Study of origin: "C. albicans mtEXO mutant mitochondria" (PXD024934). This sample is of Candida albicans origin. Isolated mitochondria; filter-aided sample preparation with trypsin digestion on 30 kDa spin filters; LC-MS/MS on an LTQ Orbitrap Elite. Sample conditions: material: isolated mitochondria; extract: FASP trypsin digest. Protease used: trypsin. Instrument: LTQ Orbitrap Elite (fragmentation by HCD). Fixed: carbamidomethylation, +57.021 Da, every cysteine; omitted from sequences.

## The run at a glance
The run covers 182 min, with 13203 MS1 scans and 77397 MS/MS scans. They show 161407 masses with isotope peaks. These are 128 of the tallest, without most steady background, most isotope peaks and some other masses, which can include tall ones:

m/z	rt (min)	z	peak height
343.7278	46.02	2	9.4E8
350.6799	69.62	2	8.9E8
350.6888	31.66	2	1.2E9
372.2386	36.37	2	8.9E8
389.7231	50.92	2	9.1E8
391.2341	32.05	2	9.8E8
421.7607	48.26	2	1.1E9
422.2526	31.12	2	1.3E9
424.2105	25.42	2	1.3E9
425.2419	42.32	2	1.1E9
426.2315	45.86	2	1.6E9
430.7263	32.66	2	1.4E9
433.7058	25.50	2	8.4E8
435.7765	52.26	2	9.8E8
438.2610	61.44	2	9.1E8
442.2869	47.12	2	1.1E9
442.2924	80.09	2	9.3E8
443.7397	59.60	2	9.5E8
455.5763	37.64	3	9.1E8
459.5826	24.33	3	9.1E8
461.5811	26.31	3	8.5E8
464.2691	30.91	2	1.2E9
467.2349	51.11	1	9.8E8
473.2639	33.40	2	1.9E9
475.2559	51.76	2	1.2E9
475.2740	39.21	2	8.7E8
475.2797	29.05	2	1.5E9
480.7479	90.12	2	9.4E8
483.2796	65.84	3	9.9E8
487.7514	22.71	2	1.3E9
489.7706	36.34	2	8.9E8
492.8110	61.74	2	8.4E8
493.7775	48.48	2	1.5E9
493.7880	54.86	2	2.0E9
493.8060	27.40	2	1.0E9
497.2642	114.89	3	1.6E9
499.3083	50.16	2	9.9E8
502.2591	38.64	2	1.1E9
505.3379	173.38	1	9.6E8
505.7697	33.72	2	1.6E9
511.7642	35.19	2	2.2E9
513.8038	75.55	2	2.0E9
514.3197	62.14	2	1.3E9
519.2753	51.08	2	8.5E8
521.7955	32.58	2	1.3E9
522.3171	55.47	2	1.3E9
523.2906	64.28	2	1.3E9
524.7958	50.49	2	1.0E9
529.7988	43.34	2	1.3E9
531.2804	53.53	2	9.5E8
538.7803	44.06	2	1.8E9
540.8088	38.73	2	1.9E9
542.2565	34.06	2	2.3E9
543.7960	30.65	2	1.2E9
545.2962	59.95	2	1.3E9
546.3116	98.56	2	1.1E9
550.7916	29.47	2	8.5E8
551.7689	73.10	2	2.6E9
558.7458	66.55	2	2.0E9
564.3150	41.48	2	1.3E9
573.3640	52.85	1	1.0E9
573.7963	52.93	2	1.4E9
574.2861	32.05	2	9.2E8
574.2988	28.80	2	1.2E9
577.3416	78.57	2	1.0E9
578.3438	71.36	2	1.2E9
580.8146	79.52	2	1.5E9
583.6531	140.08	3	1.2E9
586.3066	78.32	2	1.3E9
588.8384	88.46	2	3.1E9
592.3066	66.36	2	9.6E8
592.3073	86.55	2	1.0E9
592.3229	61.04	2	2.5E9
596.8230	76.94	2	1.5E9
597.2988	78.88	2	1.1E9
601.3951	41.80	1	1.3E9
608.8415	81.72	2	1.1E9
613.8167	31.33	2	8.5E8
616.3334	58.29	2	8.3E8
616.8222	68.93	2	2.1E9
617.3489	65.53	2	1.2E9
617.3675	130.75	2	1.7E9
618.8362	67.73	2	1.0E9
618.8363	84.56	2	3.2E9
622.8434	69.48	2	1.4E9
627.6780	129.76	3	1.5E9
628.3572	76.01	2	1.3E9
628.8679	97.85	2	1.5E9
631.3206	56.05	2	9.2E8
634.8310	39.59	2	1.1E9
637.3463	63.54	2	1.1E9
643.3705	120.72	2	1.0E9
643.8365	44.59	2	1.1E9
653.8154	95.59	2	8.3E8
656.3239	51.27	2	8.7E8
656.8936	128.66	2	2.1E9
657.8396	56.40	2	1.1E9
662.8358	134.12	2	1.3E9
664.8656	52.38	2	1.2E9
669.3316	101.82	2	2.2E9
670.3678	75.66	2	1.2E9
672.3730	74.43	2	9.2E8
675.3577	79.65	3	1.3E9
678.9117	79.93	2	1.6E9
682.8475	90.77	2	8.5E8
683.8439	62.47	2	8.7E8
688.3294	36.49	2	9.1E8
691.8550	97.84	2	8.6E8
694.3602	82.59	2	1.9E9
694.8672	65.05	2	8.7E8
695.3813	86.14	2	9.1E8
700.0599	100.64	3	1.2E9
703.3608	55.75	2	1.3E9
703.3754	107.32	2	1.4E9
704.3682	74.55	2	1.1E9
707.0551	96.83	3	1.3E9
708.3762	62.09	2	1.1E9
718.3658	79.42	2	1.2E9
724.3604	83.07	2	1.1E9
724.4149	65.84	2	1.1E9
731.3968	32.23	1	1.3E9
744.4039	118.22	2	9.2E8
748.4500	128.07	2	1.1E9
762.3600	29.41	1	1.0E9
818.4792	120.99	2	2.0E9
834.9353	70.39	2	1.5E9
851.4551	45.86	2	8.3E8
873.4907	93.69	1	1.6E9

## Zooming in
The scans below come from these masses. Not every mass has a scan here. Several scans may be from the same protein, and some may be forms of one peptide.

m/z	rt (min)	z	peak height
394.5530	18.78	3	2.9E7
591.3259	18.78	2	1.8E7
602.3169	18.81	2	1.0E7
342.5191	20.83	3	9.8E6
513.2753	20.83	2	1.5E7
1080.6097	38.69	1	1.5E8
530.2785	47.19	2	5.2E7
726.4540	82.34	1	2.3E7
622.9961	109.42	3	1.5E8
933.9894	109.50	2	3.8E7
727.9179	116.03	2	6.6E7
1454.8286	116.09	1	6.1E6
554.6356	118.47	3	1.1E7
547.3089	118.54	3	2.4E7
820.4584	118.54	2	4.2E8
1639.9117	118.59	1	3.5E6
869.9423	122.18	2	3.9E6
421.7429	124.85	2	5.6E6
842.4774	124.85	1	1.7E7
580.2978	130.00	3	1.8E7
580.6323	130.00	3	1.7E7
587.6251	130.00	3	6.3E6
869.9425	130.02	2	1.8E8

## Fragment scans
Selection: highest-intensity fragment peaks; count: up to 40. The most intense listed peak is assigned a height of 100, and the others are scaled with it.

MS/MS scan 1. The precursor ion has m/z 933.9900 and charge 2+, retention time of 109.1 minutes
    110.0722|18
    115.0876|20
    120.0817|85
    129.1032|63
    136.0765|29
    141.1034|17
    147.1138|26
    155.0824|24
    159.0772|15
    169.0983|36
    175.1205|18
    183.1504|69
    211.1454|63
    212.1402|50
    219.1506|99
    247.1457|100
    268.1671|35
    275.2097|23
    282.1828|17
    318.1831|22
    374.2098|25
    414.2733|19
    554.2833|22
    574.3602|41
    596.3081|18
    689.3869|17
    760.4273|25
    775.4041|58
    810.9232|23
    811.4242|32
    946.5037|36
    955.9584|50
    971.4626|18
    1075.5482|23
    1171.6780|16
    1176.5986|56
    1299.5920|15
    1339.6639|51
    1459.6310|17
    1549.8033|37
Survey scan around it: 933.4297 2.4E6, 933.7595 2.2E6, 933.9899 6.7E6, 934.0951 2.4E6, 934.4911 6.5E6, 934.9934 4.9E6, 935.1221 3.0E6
Identified fragments: 247.1457 [b2] | 219.1506 [a2] | 120.0817 [imm F] | 183.1504 [int(PL-CO)] | 211.1454 [int(PL)] | 129.1032 [y1-H2O] | 775.4041 [y13++] | 1176.5986 [y10] | 1339.6639 [y11] | 574.3602 [y5] | 1549.8033 [y13] | 946.5037 [y8] | 169.0983 [int(AP)] | 268.1671 [int(VAP)] | 811.4242 [y14++ isotope] | 136.0765 [imm Y] | 147.1138 [y1] | 760.4273 [y7] | 374.2098 [int(PLY)] | 810.9232 [y14++] | 1075.5482 [y9] | 275.2097 [y2] | 318.1831 [b3] | 689.3869 [y6] | 141.1034 [int(AP-CO)] | 282.1828 [int(APL)]
Best match: FVAPLYTEWADGEIKK
Confidence: high, 99%
Not ruled out: none close

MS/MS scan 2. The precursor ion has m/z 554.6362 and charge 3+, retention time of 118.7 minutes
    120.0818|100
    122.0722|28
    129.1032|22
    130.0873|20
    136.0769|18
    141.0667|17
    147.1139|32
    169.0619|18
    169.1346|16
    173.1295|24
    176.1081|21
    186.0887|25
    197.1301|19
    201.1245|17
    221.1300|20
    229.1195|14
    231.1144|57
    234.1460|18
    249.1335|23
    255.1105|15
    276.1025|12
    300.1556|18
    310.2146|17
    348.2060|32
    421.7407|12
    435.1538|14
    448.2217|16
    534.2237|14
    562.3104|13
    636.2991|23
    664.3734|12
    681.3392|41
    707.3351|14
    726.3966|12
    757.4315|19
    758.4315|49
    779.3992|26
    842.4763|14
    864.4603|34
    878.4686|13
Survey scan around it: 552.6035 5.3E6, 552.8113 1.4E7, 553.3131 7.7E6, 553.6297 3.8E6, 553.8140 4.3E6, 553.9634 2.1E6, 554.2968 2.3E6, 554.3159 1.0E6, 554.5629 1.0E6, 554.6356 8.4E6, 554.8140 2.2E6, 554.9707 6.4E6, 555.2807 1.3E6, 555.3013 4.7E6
Identified fragments: 147.1139 [y1] | 186.0887 [b2] | 636.2991 [b6] | 129.1032 [y1-H2O] | 130.0873 [y1-NH3] | 169.0619 [b2-NH3] | 234.1460 [y2] | 255.1105 [b3-H2O] | 842.4763 [y8] | 707.3351 [b7] | 421.7407 [y8++]
Best match: ANSIIDALPGNNLLSK with a sodium ion in place of a proton (+21.982 Da) (unlocalised)
Confidence: low, 40%
Not ruled out: none close

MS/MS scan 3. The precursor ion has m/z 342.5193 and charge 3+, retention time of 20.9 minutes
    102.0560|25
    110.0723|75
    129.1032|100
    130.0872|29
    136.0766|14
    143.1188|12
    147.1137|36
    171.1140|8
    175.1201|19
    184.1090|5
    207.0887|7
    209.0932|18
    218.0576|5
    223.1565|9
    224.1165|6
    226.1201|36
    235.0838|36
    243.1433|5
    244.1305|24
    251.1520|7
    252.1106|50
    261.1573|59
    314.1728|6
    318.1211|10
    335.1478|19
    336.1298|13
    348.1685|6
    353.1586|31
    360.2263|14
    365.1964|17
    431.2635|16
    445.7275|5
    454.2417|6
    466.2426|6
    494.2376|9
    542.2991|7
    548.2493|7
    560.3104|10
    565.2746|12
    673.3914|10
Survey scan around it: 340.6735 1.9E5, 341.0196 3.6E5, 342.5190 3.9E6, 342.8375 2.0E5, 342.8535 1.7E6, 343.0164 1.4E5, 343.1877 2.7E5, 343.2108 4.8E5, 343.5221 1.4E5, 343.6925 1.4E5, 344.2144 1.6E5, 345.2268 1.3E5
Identified fragments: 129.1032 [y1-H2O] | 110.0723 [imm H] | 261.1573 [y2] | 252.1106 [int(NH)] | 147.1137 [y1] | 353.1586 [b3] | 130.0872 [y1-NH3] | 102.0560 [imm E] | 244.1305 [y2-NH3] | 335.1478 [b3-H2O] | 365.1964 [int(NHI)] | 431.2635 [y4] | 360.2263 [y3] | 336.1298 [b3-NH3] | 143.1188 [int(AV-CO)] | 560.3104 [y5] | 673.3914 [y6] | 223.1565 [int(HI-CO)] | 494.2376 [int(NHIE)] | 171.1140 [int(AV)] | 251.1520 [int(HI)] | 542.2991 [y5-H2O] | 466.2426 [b4] | 224.1165 [int(NH-CO)] | 314.1728 [int(IEA)] | 454.2417 [y8-NH3++]
Best match: TNHIEAVNK
Confidence: high, 99%
Not ruled out: none close

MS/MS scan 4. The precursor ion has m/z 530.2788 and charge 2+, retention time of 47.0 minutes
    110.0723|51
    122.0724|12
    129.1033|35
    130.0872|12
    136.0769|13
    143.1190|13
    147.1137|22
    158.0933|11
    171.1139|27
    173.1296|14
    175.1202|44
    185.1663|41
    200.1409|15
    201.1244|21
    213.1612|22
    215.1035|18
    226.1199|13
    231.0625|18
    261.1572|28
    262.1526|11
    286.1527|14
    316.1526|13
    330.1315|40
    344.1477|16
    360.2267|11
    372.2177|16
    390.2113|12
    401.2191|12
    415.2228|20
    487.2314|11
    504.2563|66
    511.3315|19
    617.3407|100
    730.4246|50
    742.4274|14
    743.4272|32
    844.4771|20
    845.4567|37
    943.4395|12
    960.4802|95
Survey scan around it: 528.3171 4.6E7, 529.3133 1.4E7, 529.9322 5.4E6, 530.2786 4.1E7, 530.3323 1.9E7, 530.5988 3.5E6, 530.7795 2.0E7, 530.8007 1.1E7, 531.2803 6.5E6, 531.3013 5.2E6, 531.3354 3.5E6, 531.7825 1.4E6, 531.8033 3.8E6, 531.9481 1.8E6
Identified fragments: 617.3407 [y5] | 960.4802 [y8] | 504.2563 [y4] | 730.4246 [y6] | 175.1202 [y1] | 330.1315 [b3] | 845.4567 [y7] | 215.1035 [b2] | 231.0625 [int(N(deam)D)] | 344.1477 [int(N(deam)DI)] | 390.2113 [y3] | 487.2314 [y4-NH3] | 262.1526 [y2] | 158.0933 [y1-NH3]
Best match: VN(deam)DILNQSR
Confidence: high, 99%
Not ruled out: none close

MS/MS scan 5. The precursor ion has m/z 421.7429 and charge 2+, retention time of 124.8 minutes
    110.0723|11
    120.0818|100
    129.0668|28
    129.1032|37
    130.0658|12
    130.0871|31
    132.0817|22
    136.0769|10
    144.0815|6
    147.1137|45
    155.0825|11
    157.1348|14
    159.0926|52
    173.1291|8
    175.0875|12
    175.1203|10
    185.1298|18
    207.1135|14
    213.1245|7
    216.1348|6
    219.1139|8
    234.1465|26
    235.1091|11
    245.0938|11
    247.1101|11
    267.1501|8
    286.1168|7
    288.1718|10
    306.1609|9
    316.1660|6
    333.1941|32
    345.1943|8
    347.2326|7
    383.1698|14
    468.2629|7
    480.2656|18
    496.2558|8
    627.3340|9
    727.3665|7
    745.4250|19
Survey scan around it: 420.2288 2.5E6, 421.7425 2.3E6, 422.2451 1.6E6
Identified fragments: 147.1137 [y1] | 129.1032 [y1-H2O] | 130.0871 [y1-NH3] | 234.1465 [y2] | 745.4250 [y7] | 383.1698 [b4] | 155.0825 [b2] | 496.2558 [b5] | 347.2326 [y3] | 286.1168 [int(GNN)] | 468.2629 [a5] | 216.1348 [y2-H2O]
Best match: PGNNLLSK
Confidence: high, 99%
Not ruled out: none close

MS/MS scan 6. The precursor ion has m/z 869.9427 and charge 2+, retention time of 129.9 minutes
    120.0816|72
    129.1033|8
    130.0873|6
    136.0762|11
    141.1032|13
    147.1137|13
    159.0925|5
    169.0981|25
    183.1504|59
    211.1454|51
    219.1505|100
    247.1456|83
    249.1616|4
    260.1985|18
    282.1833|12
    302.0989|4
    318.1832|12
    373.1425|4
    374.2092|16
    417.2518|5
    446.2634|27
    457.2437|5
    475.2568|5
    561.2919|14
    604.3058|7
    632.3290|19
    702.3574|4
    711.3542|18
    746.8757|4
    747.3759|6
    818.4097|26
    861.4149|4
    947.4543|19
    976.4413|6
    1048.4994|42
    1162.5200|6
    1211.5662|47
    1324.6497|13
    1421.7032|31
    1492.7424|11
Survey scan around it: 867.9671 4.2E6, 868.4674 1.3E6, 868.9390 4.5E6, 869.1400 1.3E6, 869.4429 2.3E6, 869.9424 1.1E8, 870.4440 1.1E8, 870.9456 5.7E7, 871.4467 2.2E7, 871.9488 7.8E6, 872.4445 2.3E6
Compared with scan 1, this peptide measures about 128.09 Da lighter. Shared peaks include scan 1's b2, b3 and y1. Shifted by that mass: scan 1's y5 to 446.2634 (y4 here), y6 to 561.2919 (y5 here), y7 to 632.3290 (y6 here), y8 to 818.4097 (y7 here), y9 to 947.4543 (y8 here).
Identified fragments: 219.1505 [a2] | 247.1456 [b2] | 120.0816 [imm F] | 183.1504 [int(PL-CO)] | 211.1454 [int(PL)] | 1211.5662 [y10] | 1048.4994 [y9] | 1421.7032 [y12] | 446.2634 [y4] | 818.4097 [y7] | 169.0981 [int(AP)] | 632.3290 [y6] | 947.4543 [y8] | 260.1985 [y2] | 711.3542 [y12++] | 374.2092 [int(PLY)] | 561.2919 [y5] | 1324.6497 [y11] | 147.1137 [y1] | 141.1032 [int(AP-CO)] | 318.1832 [b3] | 282.1833 [int(APL)] | 136.0762 [imm Y] | 1492.7424 [y13] | 129.1033 [y1-H2O] | 604.3058 [int(PLYTE)] | 130.0873 [y1-NH3] | 747.3759 [y13++ isotope] | 159.0925 [imm W] | 475.2568 [int(PLYT)] | 746.8757 [y13++] | 302.0989 [int(DGE)]
Best match: FVAPLYTEWADGEIK
Confidence: high, 99%
Not ruled out: none close

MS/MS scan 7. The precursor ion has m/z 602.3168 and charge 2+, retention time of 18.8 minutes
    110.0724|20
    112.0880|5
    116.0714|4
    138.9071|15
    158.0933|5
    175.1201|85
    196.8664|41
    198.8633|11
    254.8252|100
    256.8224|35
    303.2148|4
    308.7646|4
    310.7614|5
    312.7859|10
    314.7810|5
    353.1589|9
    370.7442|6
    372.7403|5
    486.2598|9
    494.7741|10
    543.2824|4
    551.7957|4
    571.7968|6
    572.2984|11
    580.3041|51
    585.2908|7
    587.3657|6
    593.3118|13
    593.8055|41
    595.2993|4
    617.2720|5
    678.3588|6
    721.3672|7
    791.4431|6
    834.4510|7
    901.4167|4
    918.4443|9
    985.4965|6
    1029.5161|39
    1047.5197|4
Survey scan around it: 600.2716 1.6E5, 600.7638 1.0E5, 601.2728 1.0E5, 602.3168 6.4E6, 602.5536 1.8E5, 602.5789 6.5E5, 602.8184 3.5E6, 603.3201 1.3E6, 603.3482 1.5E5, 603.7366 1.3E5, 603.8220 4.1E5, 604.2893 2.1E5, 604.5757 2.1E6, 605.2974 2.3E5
Identified fragments: 175.1201 [y1] | 593.8055 [p-NH3++] | 1029.5161 [b9] | 110.0724 [imm H] | 593.3118 [p-H2O++] | 494.7741 [y8++] | 486.2598 [y8-NH3++] | 353.1589 [b3] | 721.3672 [y6-NH3] | 834.4510 [y7-NH3] | 587.3657 [y5] | 617.2720 [b5] | 158.0933 [y1-NH3] | 112.0880 [imm R-NH3] | 543.2824 [y9-NH3++] | 303.2148 [y2] | 551.7957 [y9++] | 901.4167 [b8]
Best match: TNHIEAVNKR with a sodium ion in place of a proton (+21.982 Da); the site is not settled
Confidence: fairly high, 90%
Not ruled out: none close

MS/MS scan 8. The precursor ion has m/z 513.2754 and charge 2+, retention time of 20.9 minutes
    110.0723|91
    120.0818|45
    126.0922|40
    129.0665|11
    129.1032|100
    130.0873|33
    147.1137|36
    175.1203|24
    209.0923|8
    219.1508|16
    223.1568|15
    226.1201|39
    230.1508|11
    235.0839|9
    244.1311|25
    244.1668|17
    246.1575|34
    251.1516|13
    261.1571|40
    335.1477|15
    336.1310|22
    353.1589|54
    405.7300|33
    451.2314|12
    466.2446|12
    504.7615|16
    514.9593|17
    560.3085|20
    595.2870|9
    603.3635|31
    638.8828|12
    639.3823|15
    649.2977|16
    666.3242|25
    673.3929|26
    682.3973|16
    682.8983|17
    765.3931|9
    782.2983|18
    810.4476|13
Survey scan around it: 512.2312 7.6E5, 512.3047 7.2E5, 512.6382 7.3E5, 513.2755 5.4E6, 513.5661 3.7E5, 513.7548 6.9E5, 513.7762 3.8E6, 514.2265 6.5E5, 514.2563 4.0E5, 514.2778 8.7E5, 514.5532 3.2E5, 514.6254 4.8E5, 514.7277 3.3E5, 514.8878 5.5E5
Same neutral mass as scan 3, in a different charge state and at about the same time. Recurring here: scan 3's b3, b4, y1, y2, y5 and y6.
Identified fragments: 129.1032 [y1-H2O] | 110.0723 [imm H] | 353.1589 [b3] | 261.1571 [y2] | 147.1137 [y1] | 130.0873 [y1-NH3] | 405.7300 [y7++] | 673.3929 [y6] | 666.3242 [b6] | 244.1311 [y2-NH3] | 336.1310 [b3-NH3] | 560.3085 [y5] | 504.7615 [p-NH3++] | 649.2977 [b6-NH3] | 335.1477 [b3-H2O] | 223.1568 [int(HI-CO)] | 251.1516 [int(HI)] | 810.4476 [y7] | 466.2446 [b4] | 451.2314 [int(HIEA)] | 765.3931 [b7] | 595.2870 [b5]
Best match: TNHIEAVNK
Confidence: high, 99%
Not ruled out: none close

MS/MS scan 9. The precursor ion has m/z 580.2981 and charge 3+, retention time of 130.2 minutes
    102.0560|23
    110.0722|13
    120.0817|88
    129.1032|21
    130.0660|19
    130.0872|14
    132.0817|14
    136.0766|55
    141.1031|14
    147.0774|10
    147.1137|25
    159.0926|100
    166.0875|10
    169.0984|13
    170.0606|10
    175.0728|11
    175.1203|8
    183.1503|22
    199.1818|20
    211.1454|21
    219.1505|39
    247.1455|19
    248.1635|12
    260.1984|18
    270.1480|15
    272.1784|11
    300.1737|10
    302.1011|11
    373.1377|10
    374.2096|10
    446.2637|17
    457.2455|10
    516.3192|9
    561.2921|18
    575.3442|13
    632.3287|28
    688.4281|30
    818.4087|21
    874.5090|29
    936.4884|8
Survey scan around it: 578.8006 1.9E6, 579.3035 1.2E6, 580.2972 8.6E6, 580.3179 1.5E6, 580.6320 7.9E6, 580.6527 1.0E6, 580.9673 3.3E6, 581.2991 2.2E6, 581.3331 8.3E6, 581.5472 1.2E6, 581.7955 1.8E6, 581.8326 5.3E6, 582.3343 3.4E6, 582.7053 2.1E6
The same neutral mass as scan 6, at another charge and at about the same time. Shared peaks include scan 6's b2, y1, y2, y4, y5, y6 and y7.
Identified fragments: 159.0926 [imm W] | 120.0817 [imm F] | 136.0766 [imm Y] | 219.1505 [a2] | 632.3287 [y6] | 147.1137 [y1] | 102.0560 [imm E] | 183.1503 [int(PL-CO)] | 818.4087 [y7] | 129.1032 [y1-H2O] | 211.1454 [int(PL)] | 247.1455 [b2] | 561.2921 [y5] | 260.1984 [y2] | 446.2637 [y4] | 141.1031 [int(AP-CO)] | 130.0872 [y1-NH3] | 169.0984 [int(AP)] | 302.1011 [int(DGE)] | 300.1737 [b3-H2O] | 374.2096 [int(PLY)] | 373.1377 [int(ADGE)]
Best match: FVAPLYTEWADGEIK
Confidence: high, 99%
Not ruled out: none close

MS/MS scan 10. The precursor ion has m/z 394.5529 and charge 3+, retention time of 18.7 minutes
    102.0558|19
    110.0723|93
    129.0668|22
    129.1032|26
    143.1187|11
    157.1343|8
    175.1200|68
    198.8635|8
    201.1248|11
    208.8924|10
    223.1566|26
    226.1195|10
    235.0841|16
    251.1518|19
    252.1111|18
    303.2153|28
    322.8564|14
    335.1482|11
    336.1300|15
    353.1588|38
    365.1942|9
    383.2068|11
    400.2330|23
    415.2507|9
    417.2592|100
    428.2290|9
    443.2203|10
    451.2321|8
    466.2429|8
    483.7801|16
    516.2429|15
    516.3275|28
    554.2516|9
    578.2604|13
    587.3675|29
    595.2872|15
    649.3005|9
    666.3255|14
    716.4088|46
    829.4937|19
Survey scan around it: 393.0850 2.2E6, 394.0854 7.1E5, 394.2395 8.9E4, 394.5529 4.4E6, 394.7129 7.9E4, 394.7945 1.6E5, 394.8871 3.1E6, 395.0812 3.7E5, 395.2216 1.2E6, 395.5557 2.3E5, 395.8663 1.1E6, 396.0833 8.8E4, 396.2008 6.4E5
Against scan 7, the neutral mass is about 21.98 Da lighter. The peaks in common include scan 7's b3, y1, y2 and y5. Moved by the same mass, divided by the ion's charge: scan 7's b5 to 595.2872, y8++ to 483.7801.
Identified fragments: 417.2592 [y3] | 110.0723 [imm H] | 175.1200 [y1] | 716.4088 [y6] | 353.1588 [b3] | 587.3675 [y5] | 516.3275 [y4] | 303.2153 [y2] | 223.1566 [int(HI-CO)] | 400.2330 [y3-NH3] | 102.0558 [imm E] | 251.1518 [int(HI)] | 829.4937 [y7] | 252.1111 [int(NH)] | 483.7801 [y8++] | 595.2872 [b5] | 336.1300 [b3-NH3] | 666.3255 [b6] | 322.8564 [y8+++] | 578.2604 [b5-NH3] | 335.1482 [b3-H2O] | 415.2507 [y7++] | 365.1942 [int(NHI)] | 649.3005 [b6-NH3] | 466.2429 [b4] | 451.2321 [int(HIEA)]
Best match: TNHIEAVNKR
Confidence: high, 99%
Not ruled out: none close

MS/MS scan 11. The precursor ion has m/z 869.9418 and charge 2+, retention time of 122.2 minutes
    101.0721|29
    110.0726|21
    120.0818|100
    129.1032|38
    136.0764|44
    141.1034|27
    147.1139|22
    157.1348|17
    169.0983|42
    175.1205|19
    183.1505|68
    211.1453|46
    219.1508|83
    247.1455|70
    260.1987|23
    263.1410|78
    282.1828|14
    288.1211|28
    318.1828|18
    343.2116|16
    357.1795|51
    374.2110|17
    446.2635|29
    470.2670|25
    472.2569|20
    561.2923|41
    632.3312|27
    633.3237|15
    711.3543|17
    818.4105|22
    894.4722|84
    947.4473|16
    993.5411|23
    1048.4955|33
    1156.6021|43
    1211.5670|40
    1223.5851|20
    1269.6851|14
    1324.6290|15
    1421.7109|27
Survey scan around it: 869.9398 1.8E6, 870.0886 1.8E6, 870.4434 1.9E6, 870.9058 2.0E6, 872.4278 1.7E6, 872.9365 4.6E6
The same precursor as scan 6, but 8 min earlier. Shared peaks include that scan's y5, y6, y7, y8, y9, y10, y12 and y12++.
Identified fragments: 120.0818 [imm F] | 219.1508 [a2] | 247.1455 [b2] | 183.1505 [int(PL-CO)] | 211.1453 [int(PL)] | 136.0764 [imm Y] | 169.0983 [int(AP)] | 561.2923 [y5] | 1211.5670 [y10] | 129.1032 [y1-H2O] | 1048.4955 [y9] | 446.2635 [y4] | 141.1034 [int(AP-CO)] | 632.3312 [y6] | 1421.7109 [y12] | 260.1987 [y2] | 818.4105 [y7] | 147.1139 [y1] | 318.1828 [b3] | 374.2110 [int(PLY)] | 711.3543 [y12++] | 947.4473 [y8] | 282.1828 [int(APL)]
Best match: FVAPLYTEWADGEIK
Confidence: high, 99%
Not ruled out: none close
Apparently also in the isolation window: LDQLIYVPLPDEPAR [z=2] - 175.1205 [y1] | 343.2116 [y3] | 357.1795 [b3] | 470.2670 [b4] | 472.2569 [y4] | 894.4722 [y8] | 993.5411 [y9] | 1156.6021 [y10] | 1269.6851 [y11]

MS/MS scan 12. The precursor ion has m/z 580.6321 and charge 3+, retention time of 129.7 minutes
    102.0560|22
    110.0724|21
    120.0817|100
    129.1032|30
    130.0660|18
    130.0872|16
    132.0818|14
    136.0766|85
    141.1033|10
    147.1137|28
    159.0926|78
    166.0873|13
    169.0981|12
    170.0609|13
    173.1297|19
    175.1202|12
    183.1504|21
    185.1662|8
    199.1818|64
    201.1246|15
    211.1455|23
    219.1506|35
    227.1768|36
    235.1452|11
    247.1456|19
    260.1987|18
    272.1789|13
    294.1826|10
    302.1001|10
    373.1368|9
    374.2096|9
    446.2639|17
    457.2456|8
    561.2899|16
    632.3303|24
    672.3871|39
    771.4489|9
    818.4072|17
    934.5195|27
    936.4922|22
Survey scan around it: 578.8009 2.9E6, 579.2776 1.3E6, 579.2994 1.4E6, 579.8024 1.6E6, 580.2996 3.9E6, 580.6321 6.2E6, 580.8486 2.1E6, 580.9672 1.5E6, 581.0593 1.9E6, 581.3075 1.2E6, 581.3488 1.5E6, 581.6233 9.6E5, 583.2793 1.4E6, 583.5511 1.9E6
Identified fragments: 120.0817 [imm F] | 136.0766 [imm Y] | 159.0926 [imm W] | 219.1506 [a2] | 129.1032 [y1-H2O] | 147.1137 [y1] | 632.3303 [y6] | 211.1455 [int(PL)] | 102.0560 [imm E] | 183.1504 [int(PL-CO)] | 247.1456 [b2] | 260.1987 [y2] | 818.4072 [y7] | 446.2639 [y4] | 561.2899 [y5] | 130.0872 [y1-NH3] | 169.0981 [int(AP)] | 302.1001 [int(DGE)] | 141.1033 [int(AP-CO)] | 374.2096 [int(PLY)] | 373.1368 [int(ADGE)]
Best match: FVAPLYTEWADGEIK via the M+1 peak
Confidence: high, 99%
Not ruled out: none close

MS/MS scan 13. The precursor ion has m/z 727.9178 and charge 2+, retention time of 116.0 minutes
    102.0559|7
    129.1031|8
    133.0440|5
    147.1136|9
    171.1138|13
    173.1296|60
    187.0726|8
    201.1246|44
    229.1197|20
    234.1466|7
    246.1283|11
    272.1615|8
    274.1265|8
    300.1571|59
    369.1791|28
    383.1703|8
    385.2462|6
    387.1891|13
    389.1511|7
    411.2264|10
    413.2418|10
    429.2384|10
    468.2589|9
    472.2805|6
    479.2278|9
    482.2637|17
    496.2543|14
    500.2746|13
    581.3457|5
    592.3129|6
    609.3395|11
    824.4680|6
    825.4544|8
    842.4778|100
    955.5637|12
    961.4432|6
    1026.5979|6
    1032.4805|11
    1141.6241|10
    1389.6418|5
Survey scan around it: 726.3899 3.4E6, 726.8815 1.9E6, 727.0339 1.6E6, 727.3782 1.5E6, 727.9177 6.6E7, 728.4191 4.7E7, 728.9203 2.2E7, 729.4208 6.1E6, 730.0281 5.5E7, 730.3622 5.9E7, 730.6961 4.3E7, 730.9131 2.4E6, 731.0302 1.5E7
Identified fragments: 842.4778 [y8] | 173.1296 [a2] | 300.1571 [int(IDA)] | 201.1246 [b2] | 229.1197 [int(ID)] | 482.2637 [b5-H2O] | 496.2543 [int(PGNNL)] | 500.2746 [b5] | 955.5637 [y9] | 609.3395 [int(PGNNLL)] | 1141.6241 [y11] | 429.2384 [b4] | 413.2418 [int(IIDA)] | 411.2264 [b4-H2O] | 147.1136 [y1] | 187.0726 [int(DA)] | 383.1703 [int(PGNN)] | 129.1031 [y1-H2O] | 825.4544 [y8-NH3] | 234.1466 [y2] | 1026.5979 [y10] | 472.2805 [a5] | 824.4680 [y8-H2O]
Best match: SIIDALPGNNLLSK
Confidence: high, 99%
Not ruled out: none close

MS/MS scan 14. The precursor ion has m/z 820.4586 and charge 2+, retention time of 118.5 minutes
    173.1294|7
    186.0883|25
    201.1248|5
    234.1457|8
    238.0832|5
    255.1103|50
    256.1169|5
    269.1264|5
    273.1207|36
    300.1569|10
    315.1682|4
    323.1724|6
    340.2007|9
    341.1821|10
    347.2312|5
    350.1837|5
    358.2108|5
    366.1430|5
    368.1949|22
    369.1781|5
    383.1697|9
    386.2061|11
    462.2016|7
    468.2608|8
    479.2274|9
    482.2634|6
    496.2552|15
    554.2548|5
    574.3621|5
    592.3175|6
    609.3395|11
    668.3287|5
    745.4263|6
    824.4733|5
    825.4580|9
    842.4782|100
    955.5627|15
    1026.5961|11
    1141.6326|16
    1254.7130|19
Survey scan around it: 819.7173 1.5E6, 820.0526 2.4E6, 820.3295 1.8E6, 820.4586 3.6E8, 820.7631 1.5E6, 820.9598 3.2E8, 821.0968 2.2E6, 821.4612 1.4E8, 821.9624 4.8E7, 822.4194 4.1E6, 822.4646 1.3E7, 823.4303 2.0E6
Against scan 13, this peptide measures about 185.08 Da heavier. Shared peaks include scan 13's y2, y8, y9, y10 and y11. Moved by the same mass: that scan's b2 to 386.2061 (b4 here).
Identified fragments: 842.4782 [y8] | 255.1103 [b3-H2O] | 273.1207 [b3] | 186.0883 [b2] | 368.1949 [b4-H2O] | 1254.7130 [y12] | 1141.6326 [y11] | 496.2552 [int(PGNNL)] | 955.5627 [y9] | 609.3395 [int(PGNNLL)] | 1026.5961 [y10] | 386.2061 [b4] | 300.1569 [int(IDA)] | 383.1697 [int(PGNN)] | 825.4580 [y8-NH3] | 234.1457 [y2] | 173.1294 [int(SI-CO)] | 482.2634 [b5-NH3] | 745.4263 [y7] | 574.3621 [y5] | 369.1781 [b4-NH3] | 824.4733 [y8-H2O] | 347.2312 [y3] | 269.1264 [int(PGN)] | 201.1248 [int(SI)] | 358.2108 [a4] | 668.3287 [b7-NH3] | 315.1682 [int(NSI)]
Best match: ANSIIDALPGNNLLSK
Confidence: high, 99%
Not ruled out: none close

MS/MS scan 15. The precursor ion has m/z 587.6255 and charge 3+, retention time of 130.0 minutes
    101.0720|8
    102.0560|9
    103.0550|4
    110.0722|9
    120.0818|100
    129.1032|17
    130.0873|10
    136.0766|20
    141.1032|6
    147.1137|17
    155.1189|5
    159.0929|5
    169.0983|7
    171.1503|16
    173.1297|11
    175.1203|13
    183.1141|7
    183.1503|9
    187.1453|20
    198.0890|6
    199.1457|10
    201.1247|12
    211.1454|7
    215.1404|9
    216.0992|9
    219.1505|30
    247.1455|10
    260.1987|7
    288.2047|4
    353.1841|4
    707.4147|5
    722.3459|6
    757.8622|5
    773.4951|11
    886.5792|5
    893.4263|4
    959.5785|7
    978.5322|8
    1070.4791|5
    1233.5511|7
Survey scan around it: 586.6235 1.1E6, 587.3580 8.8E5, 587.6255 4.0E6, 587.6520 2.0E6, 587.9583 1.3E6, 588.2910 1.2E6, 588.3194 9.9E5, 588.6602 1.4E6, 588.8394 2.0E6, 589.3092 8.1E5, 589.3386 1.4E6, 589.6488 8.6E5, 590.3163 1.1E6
Identified fragments: 120.0818 [imm F] | 219.1505 [a2] | 136.0766 [imm Y] | 147.1137 [y1] | 129.1032 [y1-H2O] | 130.0873 [y1-NH3] | 247.1455 [b2] | 183.1503 [int(PL-CO)] | 102.0560 [imm E] | 169.0983 [int(AP)] | 211.1454 [int(PL)] | 260.1987 [y2] | 1233.5511 [y10] | 722.3459 [y12++] | 141.1032 [int(AP-CO)] | 159.0929 [imm W] | 757.8622 [y13++] | 1070.4791 [y9]
Best match: FVAPLYTEWADGEIK + a sodium ion in place of a proton (+21.982 Da) (site open)
Confidence: low, 40%
Not ruled out: none close

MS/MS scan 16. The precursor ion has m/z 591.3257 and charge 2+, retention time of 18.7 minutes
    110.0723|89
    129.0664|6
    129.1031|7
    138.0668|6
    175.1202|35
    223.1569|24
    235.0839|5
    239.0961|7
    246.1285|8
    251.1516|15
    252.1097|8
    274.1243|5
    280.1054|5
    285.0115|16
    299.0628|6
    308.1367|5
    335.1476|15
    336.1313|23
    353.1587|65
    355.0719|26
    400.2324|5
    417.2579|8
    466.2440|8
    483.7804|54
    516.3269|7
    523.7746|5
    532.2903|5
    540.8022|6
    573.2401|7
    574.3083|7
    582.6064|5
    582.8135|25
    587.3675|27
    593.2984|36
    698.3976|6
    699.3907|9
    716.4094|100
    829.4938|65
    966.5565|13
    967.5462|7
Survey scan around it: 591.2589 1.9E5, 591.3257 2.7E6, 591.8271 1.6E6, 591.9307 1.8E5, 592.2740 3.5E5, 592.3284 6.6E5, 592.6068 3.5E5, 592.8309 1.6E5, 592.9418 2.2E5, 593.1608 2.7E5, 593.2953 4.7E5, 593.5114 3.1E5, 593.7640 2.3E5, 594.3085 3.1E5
Same neutral mass as scan 10, in a different charge state and at about the same time. Recurring here: that scan's b4, y1, y3, y4, y5, y6, y7 and y8++.
Identified fragments: 716.4094 [y6] | 110.0723 [imm H] | 829.4938 [y7] | 353.1587 [b3] | 483.7804 [y8++] | 175.1202 [y1] | 587.3675 [y5] | 582.8135 [p-NH3++] | 223.1569 [int(HI-CO)] | 336.1313 [b3-NH3] | 335.1476 [b3-H2O] | 251.1516 [int(HI)] | 966.5565 [y8] | 252.1097 [int(NH)] | 417.2579 [y3] | 466.2440 [b4] | 516.3269 [y4] | 698.3976 [y6-H2O] | 540.8022 [y9++] | 400.2324 [y3-NH3] | 532.2903 [y9-NH3++]
Best match: TNHIEAVNKR
Confidence: high, 99%
Not ruled out: none close

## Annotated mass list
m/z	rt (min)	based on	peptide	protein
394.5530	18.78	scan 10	TNHIEAVNKR	ATP4
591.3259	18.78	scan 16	TNHIEAVNKR	ATP4
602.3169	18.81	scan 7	TNHIEAVNKR + a sodium ion in place of a proton (+21.982 Da) (site open)	ATP4
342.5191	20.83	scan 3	TNHIEAVNK	ATP4
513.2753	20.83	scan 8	TNHIEAVNK	ATP4
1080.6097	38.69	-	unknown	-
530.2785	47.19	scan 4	VN(deam)DILNQSR	ATP4
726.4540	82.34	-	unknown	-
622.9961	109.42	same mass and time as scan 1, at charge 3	FVAPLYTEWADGEIKK	ATP4
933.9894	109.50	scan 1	FVAPLYTEWADGEIKK	ATP4
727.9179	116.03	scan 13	SIIDALPGNNLLSK	ATP4
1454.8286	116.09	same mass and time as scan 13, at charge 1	SIIDALPGNNLLSK	ATP4
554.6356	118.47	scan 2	ANSIIDALPGNNLLSK, carrying a sodium ion in place of a proton (+21.982 Da) at an undetermined site (only a guess)	ATP4, if the peptide is right
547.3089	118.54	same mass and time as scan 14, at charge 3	ANSIIDALPGNNLLSK	ATP4
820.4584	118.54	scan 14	ANSIIDALPGNNLLSK	ATP4
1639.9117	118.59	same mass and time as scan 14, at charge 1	ANSIIDALPGNNLLSK	ATP4
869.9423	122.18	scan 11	FVAPLYTEWADGEIK	ATP4
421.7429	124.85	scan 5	PGNNLLSK	ATP4
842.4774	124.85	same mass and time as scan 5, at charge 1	PGNNLLSK	ATP4
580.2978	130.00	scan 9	FVAPLYTEWADGEIK	ATP4
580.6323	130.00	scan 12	FVAPLYTEWADGEIK via the M+1 peak	ATP4
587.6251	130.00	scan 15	FVAPLYTEWADGEIK, carrying a sodium ion in place of a proton (+21.982 Da) at an undetermined site (only a guess)	ATP4, if the peptide is right
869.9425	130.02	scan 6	FVAPLYTEWADGEIK	ATP4

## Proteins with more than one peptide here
- Scans 1, 3, 4, 5, 6, 7, 8, 9, 10, 11, 12, 13, 14 and 16: 8 peptides of ATP synthase subunit 4 (ATP4, Q59ZE0). These scans cover residues 40-55 and 97-131 of its 233 residues. Scans 2 and 15 may belong here too.